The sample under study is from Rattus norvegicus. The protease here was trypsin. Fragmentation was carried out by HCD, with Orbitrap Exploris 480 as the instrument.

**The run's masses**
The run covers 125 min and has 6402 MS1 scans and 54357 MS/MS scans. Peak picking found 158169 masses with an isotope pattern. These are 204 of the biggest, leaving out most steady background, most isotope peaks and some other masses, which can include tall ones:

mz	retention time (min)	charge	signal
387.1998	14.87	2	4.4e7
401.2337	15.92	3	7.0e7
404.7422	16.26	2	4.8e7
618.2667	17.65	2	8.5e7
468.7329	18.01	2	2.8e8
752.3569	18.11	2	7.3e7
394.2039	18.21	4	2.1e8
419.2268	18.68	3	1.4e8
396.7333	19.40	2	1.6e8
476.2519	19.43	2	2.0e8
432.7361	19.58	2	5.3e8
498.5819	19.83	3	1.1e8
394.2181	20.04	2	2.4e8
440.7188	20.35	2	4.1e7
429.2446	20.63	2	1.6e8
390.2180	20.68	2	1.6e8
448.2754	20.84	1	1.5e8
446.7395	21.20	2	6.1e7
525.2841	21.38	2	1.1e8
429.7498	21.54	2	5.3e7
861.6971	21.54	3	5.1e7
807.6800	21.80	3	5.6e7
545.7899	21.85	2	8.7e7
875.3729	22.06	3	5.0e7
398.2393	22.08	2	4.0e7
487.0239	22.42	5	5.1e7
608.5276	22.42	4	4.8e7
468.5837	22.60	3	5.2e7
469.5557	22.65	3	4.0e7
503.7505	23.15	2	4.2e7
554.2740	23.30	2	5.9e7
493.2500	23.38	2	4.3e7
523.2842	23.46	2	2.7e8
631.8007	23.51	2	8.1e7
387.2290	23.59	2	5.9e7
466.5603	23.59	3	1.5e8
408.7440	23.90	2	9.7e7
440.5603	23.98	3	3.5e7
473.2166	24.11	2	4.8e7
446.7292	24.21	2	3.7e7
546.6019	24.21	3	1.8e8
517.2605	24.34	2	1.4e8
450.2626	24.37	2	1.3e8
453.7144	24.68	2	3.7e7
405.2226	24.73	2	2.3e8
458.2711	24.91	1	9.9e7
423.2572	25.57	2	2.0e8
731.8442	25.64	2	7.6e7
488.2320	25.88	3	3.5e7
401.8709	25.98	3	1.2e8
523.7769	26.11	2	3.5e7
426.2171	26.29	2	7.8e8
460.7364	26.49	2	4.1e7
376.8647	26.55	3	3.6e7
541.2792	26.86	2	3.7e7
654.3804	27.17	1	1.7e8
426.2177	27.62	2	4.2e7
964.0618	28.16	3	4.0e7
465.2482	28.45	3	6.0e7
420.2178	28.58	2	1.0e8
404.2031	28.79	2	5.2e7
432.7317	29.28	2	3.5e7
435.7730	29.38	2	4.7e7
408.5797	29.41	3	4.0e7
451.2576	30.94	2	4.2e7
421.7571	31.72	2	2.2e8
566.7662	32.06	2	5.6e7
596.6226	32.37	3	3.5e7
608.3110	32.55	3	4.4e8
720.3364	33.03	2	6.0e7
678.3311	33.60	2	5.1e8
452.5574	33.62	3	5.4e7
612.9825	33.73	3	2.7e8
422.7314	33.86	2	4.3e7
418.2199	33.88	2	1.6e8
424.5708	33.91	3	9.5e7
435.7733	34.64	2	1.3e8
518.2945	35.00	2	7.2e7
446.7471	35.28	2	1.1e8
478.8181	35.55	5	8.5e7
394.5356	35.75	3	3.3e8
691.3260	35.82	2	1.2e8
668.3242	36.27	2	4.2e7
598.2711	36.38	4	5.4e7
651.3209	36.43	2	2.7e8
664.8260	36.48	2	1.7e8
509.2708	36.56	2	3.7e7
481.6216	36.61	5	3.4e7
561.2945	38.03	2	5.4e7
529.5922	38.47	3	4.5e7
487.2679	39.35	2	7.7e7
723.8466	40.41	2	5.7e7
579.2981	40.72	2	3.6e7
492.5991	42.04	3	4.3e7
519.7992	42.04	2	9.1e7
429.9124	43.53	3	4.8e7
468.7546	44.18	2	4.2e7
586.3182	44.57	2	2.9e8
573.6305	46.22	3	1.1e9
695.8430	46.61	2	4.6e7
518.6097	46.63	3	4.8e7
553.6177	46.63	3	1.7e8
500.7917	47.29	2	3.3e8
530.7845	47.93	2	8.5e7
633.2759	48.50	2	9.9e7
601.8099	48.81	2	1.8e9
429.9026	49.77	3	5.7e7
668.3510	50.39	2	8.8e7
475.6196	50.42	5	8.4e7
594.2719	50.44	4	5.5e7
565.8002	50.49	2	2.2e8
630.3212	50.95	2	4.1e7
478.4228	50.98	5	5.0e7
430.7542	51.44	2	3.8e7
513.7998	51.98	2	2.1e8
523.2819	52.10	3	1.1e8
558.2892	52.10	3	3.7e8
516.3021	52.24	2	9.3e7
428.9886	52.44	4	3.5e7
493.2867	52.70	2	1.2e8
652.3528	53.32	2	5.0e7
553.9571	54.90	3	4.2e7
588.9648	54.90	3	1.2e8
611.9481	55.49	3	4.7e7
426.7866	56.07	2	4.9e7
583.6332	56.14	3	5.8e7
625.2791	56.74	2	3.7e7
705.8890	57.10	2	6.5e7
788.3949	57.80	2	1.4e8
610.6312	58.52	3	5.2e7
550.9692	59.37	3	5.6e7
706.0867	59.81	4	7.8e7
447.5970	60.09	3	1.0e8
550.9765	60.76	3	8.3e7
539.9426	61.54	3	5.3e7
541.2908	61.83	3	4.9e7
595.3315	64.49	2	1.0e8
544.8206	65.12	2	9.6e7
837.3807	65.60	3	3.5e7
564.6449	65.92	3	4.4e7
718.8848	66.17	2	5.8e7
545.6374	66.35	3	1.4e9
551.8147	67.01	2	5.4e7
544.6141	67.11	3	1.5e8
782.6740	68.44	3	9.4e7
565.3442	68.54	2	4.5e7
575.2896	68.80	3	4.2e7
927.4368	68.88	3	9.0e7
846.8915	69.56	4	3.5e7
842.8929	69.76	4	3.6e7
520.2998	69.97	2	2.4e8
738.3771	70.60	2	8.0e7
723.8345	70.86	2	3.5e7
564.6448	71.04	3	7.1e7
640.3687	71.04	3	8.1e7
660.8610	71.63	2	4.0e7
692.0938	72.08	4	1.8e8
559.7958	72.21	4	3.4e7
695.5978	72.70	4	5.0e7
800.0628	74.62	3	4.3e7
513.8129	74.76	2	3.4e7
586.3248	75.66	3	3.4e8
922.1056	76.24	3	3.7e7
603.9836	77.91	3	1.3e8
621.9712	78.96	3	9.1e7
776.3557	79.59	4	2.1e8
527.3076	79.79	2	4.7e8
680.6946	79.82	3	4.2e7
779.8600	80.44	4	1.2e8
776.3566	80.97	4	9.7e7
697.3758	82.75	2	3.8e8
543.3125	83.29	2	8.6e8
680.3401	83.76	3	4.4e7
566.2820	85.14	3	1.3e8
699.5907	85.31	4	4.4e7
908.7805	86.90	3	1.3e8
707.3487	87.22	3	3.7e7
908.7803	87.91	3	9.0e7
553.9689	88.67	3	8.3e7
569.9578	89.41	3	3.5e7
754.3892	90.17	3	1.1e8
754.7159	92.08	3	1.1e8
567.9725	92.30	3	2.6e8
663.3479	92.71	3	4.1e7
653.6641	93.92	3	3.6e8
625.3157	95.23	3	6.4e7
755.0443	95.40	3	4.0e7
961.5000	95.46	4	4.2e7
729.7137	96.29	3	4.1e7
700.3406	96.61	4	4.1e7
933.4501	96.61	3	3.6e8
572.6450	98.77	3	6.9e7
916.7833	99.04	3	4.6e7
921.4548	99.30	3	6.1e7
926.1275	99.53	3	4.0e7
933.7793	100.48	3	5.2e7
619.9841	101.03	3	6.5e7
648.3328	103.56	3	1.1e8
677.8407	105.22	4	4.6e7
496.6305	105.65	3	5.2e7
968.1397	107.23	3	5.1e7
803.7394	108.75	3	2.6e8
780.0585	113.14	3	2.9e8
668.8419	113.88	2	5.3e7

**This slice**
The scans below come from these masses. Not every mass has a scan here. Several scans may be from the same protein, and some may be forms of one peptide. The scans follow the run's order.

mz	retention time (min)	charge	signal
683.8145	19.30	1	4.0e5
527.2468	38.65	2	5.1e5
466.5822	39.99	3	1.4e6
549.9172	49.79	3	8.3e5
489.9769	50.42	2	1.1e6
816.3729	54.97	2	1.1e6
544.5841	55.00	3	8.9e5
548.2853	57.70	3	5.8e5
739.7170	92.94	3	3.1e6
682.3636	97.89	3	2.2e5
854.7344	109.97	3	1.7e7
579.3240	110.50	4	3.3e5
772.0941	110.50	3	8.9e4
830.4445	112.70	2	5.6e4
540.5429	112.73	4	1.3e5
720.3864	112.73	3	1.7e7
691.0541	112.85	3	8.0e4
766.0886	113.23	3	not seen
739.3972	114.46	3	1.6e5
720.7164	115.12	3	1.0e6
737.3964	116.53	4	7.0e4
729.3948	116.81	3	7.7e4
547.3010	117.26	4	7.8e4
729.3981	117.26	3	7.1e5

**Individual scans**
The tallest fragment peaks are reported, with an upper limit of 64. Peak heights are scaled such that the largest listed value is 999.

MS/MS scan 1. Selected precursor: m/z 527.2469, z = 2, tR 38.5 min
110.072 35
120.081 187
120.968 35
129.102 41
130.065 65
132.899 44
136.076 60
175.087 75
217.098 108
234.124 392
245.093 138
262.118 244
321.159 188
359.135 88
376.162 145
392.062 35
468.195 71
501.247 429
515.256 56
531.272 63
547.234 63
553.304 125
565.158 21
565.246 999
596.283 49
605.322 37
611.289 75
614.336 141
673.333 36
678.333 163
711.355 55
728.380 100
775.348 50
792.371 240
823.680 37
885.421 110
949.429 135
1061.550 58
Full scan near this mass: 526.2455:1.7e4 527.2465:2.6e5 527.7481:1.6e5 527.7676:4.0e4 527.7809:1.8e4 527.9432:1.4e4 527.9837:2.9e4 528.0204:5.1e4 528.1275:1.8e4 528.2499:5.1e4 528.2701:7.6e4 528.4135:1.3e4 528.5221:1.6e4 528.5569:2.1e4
Peak assignments:
| m/z | ion |
|---|---|
| 321.159 | y2 |
| 468.195 | y3 |
| 565.246 | y4 |
| 678.333 | y5 |
| 792.371 | y6 |
| 262.118 | b2 |
| 376.162 | b3 |
| 129.102 | y1-H2O |
| 501.247 | y4-CH4SO |
| 547.234 | y4-H2O |
| 614.336 | y5-CH4SO |
| 728.380 | y6-CH4SO |
| 775.348 | y6-NH3 |
| 245.093 | b2-NH3 |
| 359.135 | b3-NH3 |
| 234.124 | a2 |
| 120.081 | immonium F |
Match: NFNLPM(+15.99)C(+71.04)K
Chance of being right: 75%
Also possible: none of these 25%
From: Succinyl-CoA:3-ketoacid coenzyme A transferase 1, mitochondrial (Oxct1, B2GV06), if the peptide is right

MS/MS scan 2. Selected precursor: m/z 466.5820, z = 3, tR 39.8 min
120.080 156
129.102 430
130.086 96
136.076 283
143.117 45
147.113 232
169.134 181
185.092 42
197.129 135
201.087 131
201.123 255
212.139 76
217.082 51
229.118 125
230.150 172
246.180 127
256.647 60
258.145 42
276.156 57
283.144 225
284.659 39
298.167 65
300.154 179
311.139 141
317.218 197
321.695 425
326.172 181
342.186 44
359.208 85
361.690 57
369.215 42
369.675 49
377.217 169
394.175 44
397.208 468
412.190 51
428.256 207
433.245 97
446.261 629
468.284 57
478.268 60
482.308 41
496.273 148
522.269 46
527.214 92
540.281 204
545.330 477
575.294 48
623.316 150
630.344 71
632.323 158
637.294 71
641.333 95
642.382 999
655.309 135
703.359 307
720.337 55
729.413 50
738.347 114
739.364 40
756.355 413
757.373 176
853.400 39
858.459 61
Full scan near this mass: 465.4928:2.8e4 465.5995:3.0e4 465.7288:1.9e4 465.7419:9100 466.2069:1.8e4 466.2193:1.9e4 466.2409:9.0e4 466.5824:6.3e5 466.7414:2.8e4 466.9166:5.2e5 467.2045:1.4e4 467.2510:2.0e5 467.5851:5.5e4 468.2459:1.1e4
Peak assignments:
| m/z | ion |
|---|---|
| 147.113 | y1 |
| 246.180 | y2 |
| 317.218 | y3 |
| 446.261 | y4 |
| 545.330 | y5 |
| 642.382 | y6 |
| 321.695 | y6++ |
| 858.459 | y8 |
| 230.150 | b2 |
| 377.217 | b3 |
| 540.281 | b4 |
| 641.333 | b5 |
| 756.355 | b6 |
| 853.400 | b7 |
| 129.102 | y1-H2O |
| 130.086 | y1-NH3 |
| 212.139 | b2-H2O |
| 359.208 | b3-H2O |
| 522.269 | b4-H2O |
| 623.316 | b5-H2O |
| 738.347 | b6-H2O |
| 369.675 | b6-H2O++ |
| 169.134 | PV-CO internal |
| 197.129 | PV internal |
| 201.087 | EA internal |
| 201.123 | VE-CO internal |
| 217.082 | TD internal |
| 229.118 | VE internal |
| 283.144 | FY-CO internal |
| 300.154 | VEA internal |
| 311.139 | FY internal |
| 326.172 | PVE internal |
| 394.175 | FYT-H2O internal |
| 397.208 | PVEA internal |
| 412.190 | FYT internal |
| 496.273 | PVEAV internal |
| 527.214 | FYTD internal |
| 120.080 | immonium F |
| 136.076 | immonium Y |
Match: TKFYTDPVEAVK
Chance of being right: 99%
From: Succinyl-CoA:3-ketoacid coenzyme A transferase 1, mitochondrial (Oxct1, B2GV06)

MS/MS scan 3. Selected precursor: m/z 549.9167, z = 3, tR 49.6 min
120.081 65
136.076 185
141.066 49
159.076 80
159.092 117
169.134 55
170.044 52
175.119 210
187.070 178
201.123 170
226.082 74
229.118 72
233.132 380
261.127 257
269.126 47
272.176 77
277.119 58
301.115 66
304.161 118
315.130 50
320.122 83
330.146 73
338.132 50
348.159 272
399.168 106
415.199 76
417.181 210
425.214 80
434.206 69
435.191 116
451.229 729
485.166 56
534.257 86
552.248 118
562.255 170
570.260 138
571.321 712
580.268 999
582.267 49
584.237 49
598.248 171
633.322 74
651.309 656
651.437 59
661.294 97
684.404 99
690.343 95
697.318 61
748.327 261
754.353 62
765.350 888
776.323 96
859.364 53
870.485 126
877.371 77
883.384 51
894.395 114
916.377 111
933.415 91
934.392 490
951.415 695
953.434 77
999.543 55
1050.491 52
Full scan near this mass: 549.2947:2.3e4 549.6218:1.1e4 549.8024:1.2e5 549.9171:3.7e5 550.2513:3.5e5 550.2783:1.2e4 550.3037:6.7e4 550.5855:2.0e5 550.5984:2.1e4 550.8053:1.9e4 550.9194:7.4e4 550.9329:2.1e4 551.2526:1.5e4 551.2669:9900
Peak assignments:
| m/z | ion |
|---|---|
| 175.119 | y1 |
| 304.161 | y2 |
| 451.229 | y3 |
| 580.268 | y4 |
| 651.309 | y5 |
| 765.350 | y6 |
| 894.395 | y7 |
| 951.415 | y8 |
| 1050.491 | y9 |
| 261.127 | b2 |
| 348.159 | b3 |
| 435.191 | b4 |
| 598.248 | b5 |
| 697.318 | b6 |
| 754.353 | b7 |
| 883.384 | b8 |
| 434.206 | y3-NH3 |
| 562.255 | y4-H2O |
| 748.327 | y6-NH3 |
| 877.371 | y7-NH3 |
| 933.415 | y8-H2O |
| 934.392 | y8-NH3 |
| 330.146 | b3-H2O |
| 417.181 | b4-H2O |
| 534.257 | b5-CH4SO |
| 633.322 | b6-CH4SO |
| 690.343 | b7-CH4SO |
| 233.132 | a2 |
| 570.260 | a5 |
| 159.076 | GE-CO internal |
| 187.070 | GE internal |
| 201.123 | IS internal |
| 277.119 | EF internal |
| 301.115 | GEN internal |
| 315.130 | ENA internal |
| 320.122 | SSY-H2O internal |
| 338.132 | SSY internal |
| 120.081 | immonium F |
| 136.076 | immonium Y |
Match: M(+15.99)ISSYVGENAEFER
Chance of being right: 99%
From: Succinyl-CoA:3-ketoacid coenzyme A transferase 1, mitochondrial (Oxct1, B2GV06)

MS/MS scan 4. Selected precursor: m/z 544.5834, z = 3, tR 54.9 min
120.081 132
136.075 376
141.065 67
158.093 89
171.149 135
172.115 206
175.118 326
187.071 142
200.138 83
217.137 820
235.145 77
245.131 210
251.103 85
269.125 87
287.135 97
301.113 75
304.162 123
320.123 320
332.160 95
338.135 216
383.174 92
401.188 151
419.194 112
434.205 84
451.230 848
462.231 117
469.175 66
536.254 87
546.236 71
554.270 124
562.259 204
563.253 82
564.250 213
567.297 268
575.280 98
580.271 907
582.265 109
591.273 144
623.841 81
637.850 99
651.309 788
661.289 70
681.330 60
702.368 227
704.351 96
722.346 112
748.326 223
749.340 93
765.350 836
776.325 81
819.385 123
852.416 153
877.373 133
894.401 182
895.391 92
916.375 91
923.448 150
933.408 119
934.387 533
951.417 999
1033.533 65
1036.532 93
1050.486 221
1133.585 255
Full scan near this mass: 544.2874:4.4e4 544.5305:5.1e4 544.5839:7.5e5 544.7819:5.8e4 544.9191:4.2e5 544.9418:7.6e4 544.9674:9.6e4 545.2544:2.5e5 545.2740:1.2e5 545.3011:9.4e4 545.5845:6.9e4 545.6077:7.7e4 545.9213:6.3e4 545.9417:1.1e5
Relative to scan 3, the neutral mass is about 16.00 Da lighter. The peaks in common include that scan's y2, y3, y4, y5, y6, y7, y8 and y9. Shifted by that mass: scan 3's b2 to 245.131, b3 to 332.160, b4 to 419.194, b6 to 681.330.
Peak assignments:
| m/z | ion |
|---|---|
| 175.118 | y1 |
| 304.162 | y2 |
| 451.230 | y3 |
| 580.271 | y4 |
| 651.309 | y5 |
| 765.350 | y6 |
| 383.174 | y6++ |
| 894.401 | y7 |
| 951.417 | y8 |
| 1050.486 | y9 |
| 245.131 | b2 |
| 332.160 | b3 |
| 419.194 | b4 |
| 582.265 | b5 |
| 681.330 | b6 |
| 158.093 | y1-NH3 |
| 287.135 | y2-NH3 |
| 434.205 | y3-NH3 |
| 562.259 | y4-H2O |
| 563.253 | y4-NH3 |
| 748.326 | y6-NH3 |
| 877.373 | y7-NH3 |
| 933.408 | y8-H2O |
| 934.387 | y8-NH3 |
| 401.188 | b4-H2O |
| 564.250 | b5-H2O |
| 217.137 | a2 |
| 187.071 | GE internal |
| 251.103 | SY internal |
| 301.113 | GEN internal |
| 320.123 | SSY-H2O internal |
| 338.135 | SSY internal |
| 120.081 | immonium F |
| 136.075 | immonium Y |
Match: MISSYVGENAEFER
Chance of being right: 99%
From: Succinyl-CoA:3-ketoacid coenzyme A transferase 1, mitochondrial (Oxct1, B2GV06)

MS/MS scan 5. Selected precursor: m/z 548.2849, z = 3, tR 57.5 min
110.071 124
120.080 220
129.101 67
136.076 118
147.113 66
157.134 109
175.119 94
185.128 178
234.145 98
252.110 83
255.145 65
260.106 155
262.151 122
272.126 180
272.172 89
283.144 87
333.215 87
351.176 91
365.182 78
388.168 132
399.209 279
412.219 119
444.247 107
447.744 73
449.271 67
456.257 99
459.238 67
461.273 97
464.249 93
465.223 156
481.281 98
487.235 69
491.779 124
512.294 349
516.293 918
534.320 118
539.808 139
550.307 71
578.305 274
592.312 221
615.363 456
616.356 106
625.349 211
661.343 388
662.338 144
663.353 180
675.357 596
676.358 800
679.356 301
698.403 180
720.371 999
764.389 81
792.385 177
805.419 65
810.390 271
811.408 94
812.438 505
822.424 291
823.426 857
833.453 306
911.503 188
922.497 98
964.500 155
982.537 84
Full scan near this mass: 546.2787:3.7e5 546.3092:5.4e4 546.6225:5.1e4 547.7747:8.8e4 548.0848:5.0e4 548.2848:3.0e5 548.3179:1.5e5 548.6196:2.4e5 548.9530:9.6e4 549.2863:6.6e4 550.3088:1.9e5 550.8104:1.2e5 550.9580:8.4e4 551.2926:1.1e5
Peak assignments:
| m/z | ion |
|---|---|
| 147.113 | y1 |
| 234.145 | y2 |
| 333.215 | y3 |
| 461.273 | y4 |
| 592.312 | y5 |
| 663.353 | y6 |
| 720.371 | y7 |
| 833.453 | y8 |
| 964.500 | y9 |
| 252.110 | b3 |
| 351.176 | b4 |
| 465.223 | b5 |
| 578.305 | b6 |
| 679.356 | b7 |
| 810.390 | b8 |
| 129.101 | y1-H2O |
| 444.247 | y4-NH3 |
| 661.343 | b7-H2O |
| 662.338 | b7-NH3 |
| 792.385 | b8-H2O |
| 550.307 | a6 |
| 260.106 | GAM internal |
| 388.168 | GAMQ internal |
| 110.071 | immonium H |
Match: GGHVNLTMLGAMQVSK
Chance of being right: 99%
From: Succinyl-CoA:3-ketoacid coenzyme A transferase 1, mitochondrial (Oxct1, B2GV06)

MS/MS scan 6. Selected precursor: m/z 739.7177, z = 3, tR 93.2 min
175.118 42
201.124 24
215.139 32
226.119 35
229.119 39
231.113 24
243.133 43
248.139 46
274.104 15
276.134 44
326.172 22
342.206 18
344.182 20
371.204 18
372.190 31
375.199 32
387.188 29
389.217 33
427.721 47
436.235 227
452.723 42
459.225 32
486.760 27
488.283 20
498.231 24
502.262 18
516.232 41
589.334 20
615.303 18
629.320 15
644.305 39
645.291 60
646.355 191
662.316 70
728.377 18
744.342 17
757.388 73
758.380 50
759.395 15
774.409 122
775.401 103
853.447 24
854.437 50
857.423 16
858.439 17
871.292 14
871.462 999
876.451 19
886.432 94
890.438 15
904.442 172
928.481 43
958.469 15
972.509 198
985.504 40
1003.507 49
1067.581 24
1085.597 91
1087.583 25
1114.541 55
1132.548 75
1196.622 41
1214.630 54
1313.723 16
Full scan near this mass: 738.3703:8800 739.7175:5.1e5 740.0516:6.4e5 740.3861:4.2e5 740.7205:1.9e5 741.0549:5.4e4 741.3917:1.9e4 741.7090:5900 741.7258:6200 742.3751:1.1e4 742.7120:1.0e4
Peak assignments:
| m/z | ion |
|---|---|
| 175.118 | y1 |
| 375.199 | y3 |
| 488.283 | y4 |
| 589.334 | y5 |
| 646.355 | y6 |
| 774.409 | y7 |
| 871.462 | y8 |
| 436.235 | y8++ |
| 972.509 | y9 |
| 486.760 | y9++ |
| 1085.597 | y10 |
| 1214.630 | y11 |
| 1313.723 | y12 |
| 276.134 | b2 |
| 389.217 | b3 |
| 662.316 | b6 |
| 775.401 | b7 |
| 904.442 | b8 |
| 1003.507 | b9 |
| 1132.548 | b10 |
| 629.320 | y6-NH3 |
| 853.447 | y8-H2O |
| 854.437 | y8-NH3 |
| 427.721 | y8-NH3++ |
| 1067.581 | y10-H2O |
| 1196.622 | y11-H2O |
| 371.204 | b3-H2O |
| 372.190 | b3-NH3 |
| 459.225 | b4-NH3 |
| 644.305 | b6-H2O |
| 645.291 | b6-NH3 |
| 757.388 | b7-H2O |
| 758.380 | b7-NH3 |
| 886.432 | b8-H2O |
| 985.504 | b9-H2O |
| 1114.541 | b10-H2O |
| 248.139 | a2 |
| 876.451 | a8 |
| 201.124 | LS internal |
| 215.139 | LT internal |
| 226.119 | PQ internal |
| 229.119 | EV internal |
| 243.133 | EL internal |
| 274.104 | SGE internal |
| 326.172 | ELT-H2O internal |
| 344.182 | ELT internal |
| 387.188 | LSGE internal |
Match: QFLSGELEVELTPQGTLAER
Chance of being right: 99%
From: Succinyl-CoA:3-ketoacid coenzyme A transferase 1, mitochondrial (Oxct1, B2GV06)

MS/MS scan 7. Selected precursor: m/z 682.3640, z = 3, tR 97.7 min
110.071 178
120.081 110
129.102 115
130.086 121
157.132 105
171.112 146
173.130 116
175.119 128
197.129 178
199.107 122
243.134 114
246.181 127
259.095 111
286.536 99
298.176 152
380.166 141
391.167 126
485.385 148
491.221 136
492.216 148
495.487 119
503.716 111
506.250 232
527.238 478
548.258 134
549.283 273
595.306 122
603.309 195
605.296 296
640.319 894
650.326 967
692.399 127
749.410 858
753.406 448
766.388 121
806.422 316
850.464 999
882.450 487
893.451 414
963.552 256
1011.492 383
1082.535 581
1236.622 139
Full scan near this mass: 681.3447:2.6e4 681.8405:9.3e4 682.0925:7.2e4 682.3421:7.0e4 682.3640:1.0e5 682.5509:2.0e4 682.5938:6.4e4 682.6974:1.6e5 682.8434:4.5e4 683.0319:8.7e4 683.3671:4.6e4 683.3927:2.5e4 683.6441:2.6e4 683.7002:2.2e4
Peak assignments:
| m/z | ion |
|---|---|
| 246.181 | y2 |
| 692.399 | y6 |
| 850.464 | y8 |
| 963.552 | y9 |
| 380.166 | b3 |
| 527.238 | b4 |
| 640.319 | b5 |
| 753.406 | b6 |
| 882.450 | b7 |
| 1011.492 | b8 |
| 506.250 | b8++ |
| 1082.535 | b9 |
| 129.102 | y1-H2O |
| 130.086 | y1-NH3 |
| 243.134 | LE internal |
| 259.095 | EE internal |
| 110.071 | immonium H |
| 120.081 | immonium F |
Match: (+57.02)-GQHFILEEAITGDFALVK
Chance of being right: 40%
Also possible: GQH(+57.02)FILEEAITGDFALVK 30%; none of these 30%
From: Succinyl-CoA:3-ketoacid coenzyme A transferase 1, mitochondrial (Oxct1, B2GV06), if the peptide is right

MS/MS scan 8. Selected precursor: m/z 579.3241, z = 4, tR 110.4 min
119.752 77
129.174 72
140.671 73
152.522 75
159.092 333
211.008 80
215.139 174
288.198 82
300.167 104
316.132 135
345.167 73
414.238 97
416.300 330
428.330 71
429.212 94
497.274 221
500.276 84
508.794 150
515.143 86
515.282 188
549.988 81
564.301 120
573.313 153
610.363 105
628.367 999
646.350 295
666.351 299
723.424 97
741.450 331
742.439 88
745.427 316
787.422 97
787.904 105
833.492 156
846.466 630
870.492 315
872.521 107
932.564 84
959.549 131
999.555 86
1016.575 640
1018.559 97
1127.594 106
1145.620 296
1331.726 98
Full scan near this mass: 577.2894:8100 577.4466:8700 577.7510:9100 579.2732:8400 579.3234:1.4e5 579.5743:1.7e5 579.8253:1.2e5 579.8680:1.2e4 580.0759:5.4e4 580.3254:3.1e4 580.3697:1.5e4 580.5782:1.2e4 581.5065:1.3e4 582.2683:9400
Peak assignments:
| m/z | ion |
|---|---|
| 416.300 | y3 |
| 646.350 | y5 |
| 745.427 | y6 |
| 846.466 | y7 |
| 959.549 | y8 |
| 1016.575 | y9 |
| 508.794 | y9++ |
| 1145.620 | y10 |
| 573.313 | y10++ |
| 666.351 | y11++ |
| 787.422 | y13++ |
| 414.238 | b4 |
| 515.282 | b5 |
| 628.367 | b6 |
| 741.450 | b7 |
| 870.492 | b8 |
| 999.555 | y9-NH3 |
| 500.276 | y9-NH3++ |
| 1127.594 | y10-H2O |
| 564.301 | y10-H2O++ |
| 497.274 | b5-H2O |
| 610.363 | b6-H2O |
| 215.139 | LT internal |
| 316.132 | WE internal |
| 429.212 | ELW internal |
| 159.092 | immonium W |
Match: KN(+0.98)GLTLIELWEGLTVDDIRK
Chance of being right: 90%
From: Succinyl-CoA:3-ketoacid coenzyme A transferase 1, mitochondrial (Oxct1, B2GV06)

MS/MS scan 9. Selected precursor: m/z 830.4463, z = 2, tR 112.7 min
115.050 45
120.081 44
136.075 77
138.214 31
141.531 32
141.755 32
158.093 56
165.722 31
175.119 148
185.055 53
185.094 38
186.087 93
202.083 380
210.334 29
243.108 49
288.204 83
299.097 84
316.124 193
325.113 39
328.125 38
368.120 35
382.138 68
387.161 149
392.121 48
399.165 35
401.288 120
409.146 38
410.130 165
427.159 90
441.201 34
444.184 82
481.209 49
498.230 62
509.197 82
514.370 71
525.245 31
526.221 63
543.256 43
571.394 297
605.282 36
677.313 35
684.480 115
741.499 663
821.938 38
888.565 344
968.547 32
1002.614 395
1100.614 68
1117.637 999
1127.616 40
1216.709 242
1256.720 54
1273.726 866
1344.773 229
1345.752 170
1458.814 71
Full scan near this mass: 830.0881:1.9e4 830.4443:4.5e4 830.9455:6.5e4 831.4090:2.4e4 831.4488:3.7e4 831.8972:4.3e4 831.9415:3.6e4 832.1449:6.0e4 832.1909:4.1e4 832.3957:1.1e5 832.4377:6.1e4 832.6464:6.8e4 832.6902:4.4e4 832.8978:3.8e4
Peak assignments:
| m/z | ion |
|---|---|
| 175.119 | y1 |
| 288.204 | y2 |
| 401.288 | y3 |
| 514.370 | y4 |
| 571.394 | y5 |
| 684.480 | y6 |
| 741.499 | y7 |
| 888.565 | y8 |
| 1002.614 | y9 |
| 1117.637 | y10 |
| 1216.709 | y11 |
| 1273.726 | y12 |
| 1344.773 | y13 |
| 1458.814 | y14 |
| 202.083 | b2 |
| 316.124 | b3 |
| 387.161 | b4 |
| 444.184 | b5 |
| 543.256 | b6 |
| 158.093 | y1-NH3 |
| 1100.614 | y10-NH3 |
| 1256.720 | y12-NH3 |
| 185.055 | b2-NH3 |
| 299.097 | b3-NH3 |
| 427.159 | b5-NH3 |
| 525.245 | b6-H2O |
| 526.221 | b6-NH3 |
| 821.938 | parent-NH3++ |
| 186.087 | NA internal |
| 243.108 | NAG internal |
| 120.081 | immonium F |
Match: SNNAGVDNFGLGLLLR
Chance of being right: 99%
From: Succinyl-CoA:3-ketoacid coenzyme A transferase 1, mitochondrial (Oxct1, B2GV06)

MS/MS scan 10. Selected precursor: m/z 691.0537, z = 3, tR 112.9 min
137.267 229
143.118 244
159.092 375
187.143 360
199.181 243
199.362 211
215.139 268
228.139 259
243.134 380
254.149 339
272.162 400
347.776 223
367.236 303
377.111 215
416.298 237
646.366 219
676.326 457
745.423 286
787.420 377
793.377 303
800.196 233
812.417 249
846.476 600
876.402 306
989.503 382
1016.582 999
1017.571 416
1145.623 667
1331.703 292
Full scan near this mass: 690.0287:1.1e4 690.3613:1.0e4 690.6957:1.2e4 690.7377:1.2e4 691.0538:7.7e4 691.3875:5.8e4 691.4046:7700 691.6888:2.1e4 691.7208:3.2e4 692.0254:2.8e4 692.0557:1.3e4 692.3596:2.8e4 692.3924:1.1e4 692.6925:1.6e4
Against scan 8, the neutral mass is about 243.13 Da lighter. Shared peaks include that scan's y3, y6, y7, y9, y10 and y13++. Shifted by that mass: scan 8's b5 to 272.162 (b3 here).
Peak assignments:
| m/z | ion |
|---|---|
| 416.298 | y3 |
| 745.423 | y6 |
| 846.476 | y7 |
| 1016.582 | y9 |
| 1145.623 | y10 |
| 1331.703 | y11 |
| 787.420 | y13++ |
| 272.162 | b3 |
| 254.149 | b3-H2O |
| 367.236 | b4-H2O |
| 143.118 | a2 |
| 187.143 | LT-CO internal |
| 215.139 | LT internal |
| 243.134 | IE internal |
| 159.092 | immonium W |
Match: GLTLIELWEGLTVDDIRK
Chance of being right: 90%
From: Succinyl-CoA:3-ketoacid coenzyme A transferase 1, mitochondrial (Oxct1, B2GV06)

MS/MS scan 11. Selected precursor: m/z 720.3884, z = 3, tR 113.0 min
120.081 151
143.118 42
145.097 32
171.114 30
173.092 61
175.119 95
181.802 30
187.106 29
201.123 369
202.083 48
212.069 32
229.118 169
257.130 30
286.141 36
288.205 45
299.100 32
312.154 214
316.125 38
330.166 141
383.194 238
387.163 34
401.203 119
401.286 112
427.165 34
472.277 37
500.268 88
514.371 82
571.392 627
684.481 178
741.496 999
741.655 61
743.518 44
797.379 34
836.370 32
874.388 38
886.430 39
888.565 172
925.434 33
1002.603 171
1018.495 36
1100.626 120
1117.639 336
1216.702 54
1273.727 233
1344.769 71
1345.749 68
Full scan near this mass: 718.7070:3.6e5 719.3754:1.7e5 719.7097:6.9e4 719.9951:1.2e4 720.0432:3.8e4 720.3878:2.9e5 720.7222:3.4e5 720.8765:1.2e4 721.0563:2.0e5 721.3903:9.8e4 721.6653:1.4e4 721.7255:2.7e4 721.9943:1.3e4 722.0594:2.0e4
Relative to scan 9, the neutral mass is about 499.27 Da heavier. The two peak together, so the shorter may have broken off the longer in the ion source. Shared peaks include scan 9's y6, y7, y8, y9, y10, y11, y12 and y13. Moved by the same mass: that scan's b4 to 886.430 (b9 here).
Peak assignments:
| m/z | ion |
|---|---|
| 175.119 | y1 |
| 288.205 | y2 |
| 401.286 | y3 |
| 514.371 | y4 |
| 571.392 | y5 |
| 684.481 | y6 |
| 741.496 | y7 |
| 888.565 | y8 |
| 1002.603 | y9 |
| 1117.639 | y10 |
| 1216.702 | y11 |
| 1273.727 | y12 |
| 1344.769 | y13 |
| 229.118 | b2 |
| 330.166 | b3 |
| 401.203 | b4 |
| 500.268 | b5 |
| 886.430 | b9 |
| 312.154 | b3-H2O |
| 383.194 | b4-H2O |
| 797.379 | b8-H2O |
| 925.434 | b10-H2O |
| 201.123 | a2 |
| 472.277 | a5 |
| 143.118 | AV-CO internal |
| 145.097 | TA-CO internal |
| 171.114 | AV internal |
| 173.092 | TA internal |
| 187.106 | VS internal |
| 202.083 | SN internal |
| 316.125 | SNN internal |
| 387.163 | SNNA internal |
| 120.081 | immonium F |
Match: DLTAVSNNAGVDNFGLGLLLR
Chance of being right: 99%
From: Succinyl-CoA:3-ketoacid coenzyme A transferase 1, mitochondrial (Oxct1, B2GV06)

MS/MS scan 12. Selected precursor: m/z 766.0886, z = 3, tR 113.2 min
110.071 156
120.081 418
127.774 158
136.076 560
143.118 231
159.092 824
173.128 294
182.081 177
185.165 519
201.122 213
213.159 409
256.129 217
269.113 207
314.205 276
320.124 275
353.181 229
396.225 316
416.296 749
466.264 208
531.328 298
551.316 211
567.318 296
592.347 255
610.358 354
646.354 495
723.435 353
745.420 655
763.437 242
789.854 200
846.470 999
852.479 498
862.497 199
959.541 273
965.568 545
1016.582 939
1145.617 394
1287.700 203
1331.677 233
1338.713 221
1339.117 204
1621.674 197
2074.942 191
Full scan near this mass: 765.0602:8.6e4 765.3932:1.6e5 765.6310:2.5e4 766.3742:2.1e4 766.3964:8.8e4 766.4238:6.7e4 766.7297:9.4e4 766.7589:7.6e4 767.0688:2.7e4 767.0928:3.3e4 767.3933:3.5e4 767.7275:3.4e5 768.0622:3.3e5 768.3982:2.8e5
Against scan 8, the neutral mass is about 18.02 Da lighter. Recurring here: that scan's y3, y5, y6, y7, y8, y9 and y10. Shifted by that mass: that scan's b4 to 396.225, b6 to 610.358, b7 to 723.435, b8 to 852.479.
Peak assignments:
| m/z | ion |
|---|---|
| 416.296 | y3 |
| 531.328 | y4 |
| 646.354 | y5 |
| 745.420 | y6 |
| 846.470 | y7 |
| 959.541 | y8 |
| 1016.582 | y9 |
| 1145.617 | y10 |
| 1331.677 | y11 |
| 396.225 | b4 |
| 610.358 | b6 |
| 723.435 | b7 |
| 852.479 | b8 |
| 965.568 | b9 |
| 592.347 | b6-H2O |
| 567.318 | b10-H2O++ |
| 173.128 | TV-CO internal |
| 201.122 | TV internal |
| 314.205 | LTV internal |
| 159.092 | immonium W |
Match: KN(-17.03)GLTLIELWEGLTVDDIRK
Chance of being right: 70%
Also possible: none of these 30%
From: Succinyl-CoA:3-ketoacid coenzyme A transferase 1, mitochondrial (Oxct1, B2GV06), if the peptide is right

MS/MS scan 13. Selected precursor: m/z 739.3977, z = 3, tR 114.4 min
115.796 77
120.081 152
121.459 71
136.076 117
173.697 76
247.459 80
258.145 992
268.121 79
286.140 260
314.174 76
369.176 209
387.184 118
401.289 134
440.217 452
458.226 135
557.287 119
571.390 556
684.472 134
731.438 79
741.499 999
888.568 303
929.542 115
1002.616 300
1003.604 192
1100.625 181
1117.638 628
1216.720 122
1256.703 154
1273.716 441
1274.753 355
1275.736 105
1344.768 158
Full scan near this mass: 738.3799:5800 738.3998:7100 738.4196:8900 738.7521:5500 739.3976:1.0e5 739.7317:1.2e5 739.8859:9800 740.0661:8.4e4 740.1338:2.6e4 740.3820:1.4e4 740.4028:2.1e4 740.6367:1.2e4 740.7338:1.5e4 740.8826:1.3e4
Peak assignments:
| m/z | ion |
|---|---|
| 401.289 | y3 |
| 571.390 | y5 |
| 684.472 | y6 |
| 741.499 | y7 |
| 888.568 | y8 |
| 1002.616 | y9 |
| 1117.638 | y10 |
| 1216.720 | y11 |
| 1273.716 | y12 |
| 1344.768 | y13 |
| 286.140 | b2 |
| 387.184 | b3 |
| 458.226 | b4 |
| 557.287 | b5 |
| 1100.625 | y10-NH3 |
| 1256.703 | y12-NH3 |
| 369.176 | b3-H2O |
| 440.217 | b4-H2O |
| 258.145 | a2 |
| 120.081 | immonium F |
Match: (+57.02)-DLTAVSNNAGVDNFGLGLLLR
Chance of being right: 25%
Also possible: D(+57.02)LTAVSNNAGVDNFGLGLLLR 15%; none of these 60%
From: Succinyl-CoA:3-ketoacid coenzyme A transferase 1, mitochondrial (Oxct1, B2GV06), if the peptide is right

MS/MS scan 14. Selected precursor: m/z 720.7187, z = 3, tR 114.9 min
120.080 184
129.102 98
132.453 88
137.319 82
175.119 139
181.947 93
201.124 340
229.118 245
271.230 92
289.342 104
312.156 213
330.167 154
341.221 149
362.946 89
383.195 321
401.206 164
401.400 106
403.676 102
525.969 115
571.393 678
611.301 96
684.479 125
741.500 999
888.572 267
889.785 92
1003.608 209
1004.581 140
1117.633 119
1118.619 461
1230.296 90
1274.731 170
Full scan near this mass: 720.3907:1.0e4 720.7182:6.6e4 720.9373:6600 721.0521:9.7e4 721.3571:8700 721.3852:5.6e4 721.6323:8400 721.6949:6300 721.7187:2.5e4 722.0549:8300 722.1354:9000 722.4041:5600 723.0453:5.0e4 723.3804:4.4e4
Relative to scan 11, the neutral mass is about 0.99 Da heavier. The peaks in common include scan 11's b2, b3, b4, y1, y5, y6, y7 and y8. Shifted by that mass: that scan's y9 to 1003.608, y10 to 1118.619, y12 to 1274.731.
Peak assignments:
| m/z | ion |
|---|---|
| 175.119 | y1 |
| 571.393 | y5 |
| 684.479 | y6 |
| 741.500 | y7 |
| 888.572 | y8 |
| 1003.608 | y9 |
| 1118.619 | y10 |
| 1274.731 | y12 |
| 229.118 | b2 |
| 330.167 | b3 |
| 401.206 | b4 |
| 312.156 | b3-H2O |
| 383.195 | b4-H2O |
| 201.124 | a2 |
| 341.221 | GLGL internal |
| 120.080 | immonium F |
Match: DLTAVSNNAGVDN(+0.98)FGLGLLLR
Chance of being right: 70%
Also possible: DLTAVSNNAGVDNFGLGLLLR via the M+1 peak 15%; none of these 15%
From: Succinyl-CoA:3-ketoacid coenzyme A transferase 1, mitochondrial (Oxct1, B2GV06)

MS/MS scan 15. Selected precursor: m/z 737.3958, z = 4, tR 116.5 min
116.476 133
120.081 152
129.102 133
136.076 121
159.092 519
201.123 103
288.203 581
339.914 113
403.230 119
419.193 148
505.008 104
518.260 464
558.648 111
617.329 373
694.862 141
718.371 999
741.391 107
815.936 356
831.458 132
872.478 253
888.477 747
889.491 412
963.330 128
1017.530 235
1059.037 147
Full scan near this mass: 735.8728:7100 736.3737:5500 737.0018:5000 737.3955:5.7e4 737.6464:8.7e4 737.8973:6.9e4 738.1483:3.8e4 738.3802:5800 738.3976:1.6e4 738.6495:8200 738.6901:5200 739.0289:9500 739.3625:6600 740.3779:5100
Peak assignments:
| m/z | ion |
|---|---|
| 288.203 | y2 |
| 403.230 | y3 |
| 617.329 | y5 |
| 718.371 | y6 |
| 831.458 | y7 |
| 888.477 | y8 |
| 1017.530 | y9 |
| 419.193 | b4 |
| 518.260 | b5 |
| 815.936 | b15++ |
| 872.478 | b16++ |
| 129.102 | a2 |
| 201.123 | TV internal |
| 120.081 | immonium F |
| 159.092 | immonium W |
Match: GVFDVDKKN(+0.98)GLTLIELWEGLTVDDIR
Chance of being right: 90%
From: Succinyl-CoA:3-ketoacid coenzyme A transferase 1, mitochondrial (Oxct1, B2GV06)

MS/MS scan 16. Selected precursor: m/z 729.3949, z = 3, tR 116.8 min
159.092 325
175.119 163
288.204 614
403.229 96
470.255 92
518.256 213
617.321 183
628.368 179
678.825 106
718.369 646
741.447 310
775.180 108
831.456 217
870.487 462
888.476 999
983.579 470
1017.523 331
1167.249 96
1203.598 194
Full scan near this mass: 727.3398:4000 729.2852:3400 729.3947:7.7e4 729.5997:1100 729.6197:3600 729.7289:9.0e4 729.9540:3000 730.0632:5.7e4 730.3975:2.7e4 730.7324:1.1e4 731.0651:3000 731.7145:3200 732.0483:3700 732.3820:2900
Compared with scan 8, this peptide measures about 128.10 Da lighter. Recurring here: that scan's b6, b7 and b8. Moved by the same mass: scan 8's y3 to 288.204 (y2 here), y5 to 518.256 (y4 here), y6 to 617.321 (y5 here), y7 to 718.369 (y6 here), y8 to 831.456 (y7 here).
Peak assignments:
| m/z | ion |
|---|---|
| 175.119 | y1 |
| 288.204 | y2 |
| 403.229 | y3 |
| 518.256 | y4 |
| 617.321 | y5 |
| 718.369 | y6 |
| 831.456 | y7 |
| 888.476 | y8 |
| 1017.523 | y9 |
| 1203.598 | y10 |
| 628.368 | b6 |
| 741.447 | b7 |
| 870.487 | b8 |
| 983.579 | b9 |
| 159.092 | immonium W |
Match: KN(+0.98)GLTLIELWEGLTVDDIR
Chance of being right: 90%
From: Succinyl-CoA:3-ketoacid coenzyme A transferase 1, mitochondrial (Oxct1, B2GV06)

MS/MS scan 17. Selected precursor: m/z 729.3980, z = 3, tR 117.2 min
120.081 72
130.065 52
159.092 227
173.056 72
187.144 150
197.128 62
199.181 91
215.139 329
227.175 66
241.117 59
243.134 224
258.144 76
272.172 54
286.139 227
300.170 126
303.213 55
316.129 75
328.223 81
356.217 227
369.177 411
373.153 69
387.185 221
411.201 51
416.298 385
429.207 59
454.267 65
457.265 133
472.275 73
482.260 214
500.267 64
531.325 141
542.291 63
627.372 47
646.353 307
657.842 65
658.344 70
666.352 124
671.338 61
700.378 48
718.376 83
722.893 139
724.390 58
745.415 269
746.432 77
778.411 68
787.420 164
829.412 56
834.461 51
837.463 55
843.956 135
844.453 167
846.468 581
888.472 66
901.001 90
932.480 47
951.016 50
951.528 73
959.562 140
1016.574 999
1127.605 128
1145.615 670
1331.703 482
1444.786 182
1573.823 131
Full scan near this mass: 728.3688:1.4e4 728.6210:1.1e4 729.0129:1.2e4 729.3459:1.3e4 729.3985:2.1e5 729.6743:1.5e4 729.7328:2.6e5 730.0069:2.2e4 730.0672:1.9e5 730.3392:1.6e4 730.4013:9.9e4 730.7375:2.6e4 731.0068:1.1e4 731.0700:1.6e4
Relative to scan 8, the neutral mass is about 128.10 Da lighter. The peaks in common include scan 8's y5, y6, y7, y8, y9, y10, y11++ and y13++. Shifted by that mass: scan 8's b4 to 286.139 (b3 here), b5 to 387.185 (b4 here), b6 to 500.267 (b5 here).
Peak assignments:
| m/z | ion |
|---|---|
| 303.213 | y2 |
| 416.298 | y3 |
| 531.325 | y4 |
| 646.353 | y5 |
| 745.415 | y6 |
| 846.468 | y7 |
| 959.562 | y8 |
| 1016.574 | y9 |
| 1145.615 | y10 |
| 1331.703 | y11 |
| 666.352 | y11++ |
| 1444.786 | y12 |
| 722.893 | y12++ |
| 1573.823 | y13 |
| 787.420 | y13++ |
| 843.956 | y14++ |
| 951.016 | y16++ |
| 173.056 | b2 |
| 286.139 | b3 |
| 387.185 | b4 |
| 500.267 | b5 |
| 1127.605 | y10-H2O |
| 657.842 | y11-NH3++ |
| 778.411 | y13-H2O++ |
| 369.177 | b4-H2O |
| 482.260 | b5-H2O |
| 724.390 | b7-H2O |
| 837.463 | b8-H2O |
| 258.144 | a3 |
| 472.275 | a5 |
| 187.144 | LT-CO internal |
| 197.128 | LT-H2O internal |
| 199.181 | LI-CO internal |
| 215.139 | LT internal |
| 227.175 | LI internal |
| 243.134 | IE internal |
| 300.170 | LW internal |
| 316.129 | WE internal |
| 328.223 | LTL internal |
| 356.217 | LIE internal |
| 373.153 | WEG internal |
| 457.265 | TLIE internal |
| 159.092 | immonium W |
| 658.344 | y11-NH3++ isotope |
| 844.453 | y14++ isotope |
Match: N(+0.98)GLTLIELWEGLTVDDIRK
Chance of being right: 98%
From: Succinyl-CoA:3-ketoacid coenzyme A transferase 1, mitochondrial (Oxct1, B2GV06)

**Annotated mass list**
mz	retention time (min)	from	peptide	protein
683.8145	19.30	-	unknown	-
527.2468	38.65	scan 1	NFNLPM(+15.99)C(+71.04)K (uncertain)	Oxct1, if the peptide is right
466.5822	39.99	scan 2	TKFYTDPVEAVK	Oxct1
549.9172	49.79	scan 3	M(+15.99)ISSYVGENAEFER	Oxct1
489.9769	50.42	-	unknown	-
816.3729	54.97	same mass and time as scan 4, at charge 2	MISSYVGENAEFER	Oxct1
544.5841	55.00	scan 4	MISSYVGENAEFER	Oxct1
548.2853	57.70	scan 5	GGHVNLTMLGAMQVSK	Oxct1
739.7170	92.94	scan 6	QFLSGELEVELTPQGTLAER	Oxct1
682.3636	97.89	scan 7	(+57.02)-GQHFILEEAITGDFALVK (only a guess)	Oxct1, if the peptide is right
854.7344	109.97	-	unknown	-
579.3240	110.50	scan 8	KN(+0.98)GLTLIELWEGLTVDDIRK	Oxct1
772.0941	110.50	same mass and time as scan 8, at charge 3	KN(+0.98)GLTLIELWEGLTVDDIRK	Oxct1
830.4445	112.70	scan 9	SNNAGVDNFGLGLLLR	Oxct1
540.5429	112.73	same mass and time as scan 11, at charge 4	DLTAVSNNAGVDNFGLGLLLR	Oxct1
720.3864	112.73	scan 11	DLTAVSNNAGVDNFGLGLLLR	Oxct1
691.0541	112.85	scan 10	GLTLIELWEGLTVDDIRK	Oxct1
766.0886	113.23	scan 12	KN(-17.03)GLTLIELWEGLTVDDIRK (uncertain)	Oxct1, if the peptide is right
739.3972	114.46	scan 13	(+57.02)-DLTAVSNNAGVDNFGLGLLLR (only a guess)	Oxct1, if the peptide is right
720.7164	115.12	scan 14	DLTAVSNNAGVDN(+0.98)FGLGLLLR (uncertain)	Oxct1
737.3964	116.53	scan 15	GVFDVDKKN(+0.98)GLTLIELWEGLTVDDIR	Oxct1
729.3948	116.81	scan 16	KN(+0.98)GLTLIELWEGLTVDDIR	Oxct1
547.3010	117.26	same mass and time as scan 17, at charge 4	N(+0.98)GLTLIELWEGLTVDDIRK	Oxct1
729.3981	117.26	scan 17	N(+0.98)GLTLIELWEGLTVDDIRK	Oxct1

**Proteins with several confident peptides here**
- Scans 2, 3, 4, 5, 6, 8, 9, 10, 11, 14, 15, 16 and 17: 11 peptides of Succinyl-CoA:3-ketoacid coenzyme A transferase 1, mitochondrial (Oxct1, B2GV06). These scans cover residues 40-51, 84-104, 111-144, 391-406 and 474-500 of its 520 residues. Scans 1, 7, 12 and 13 may belong here too.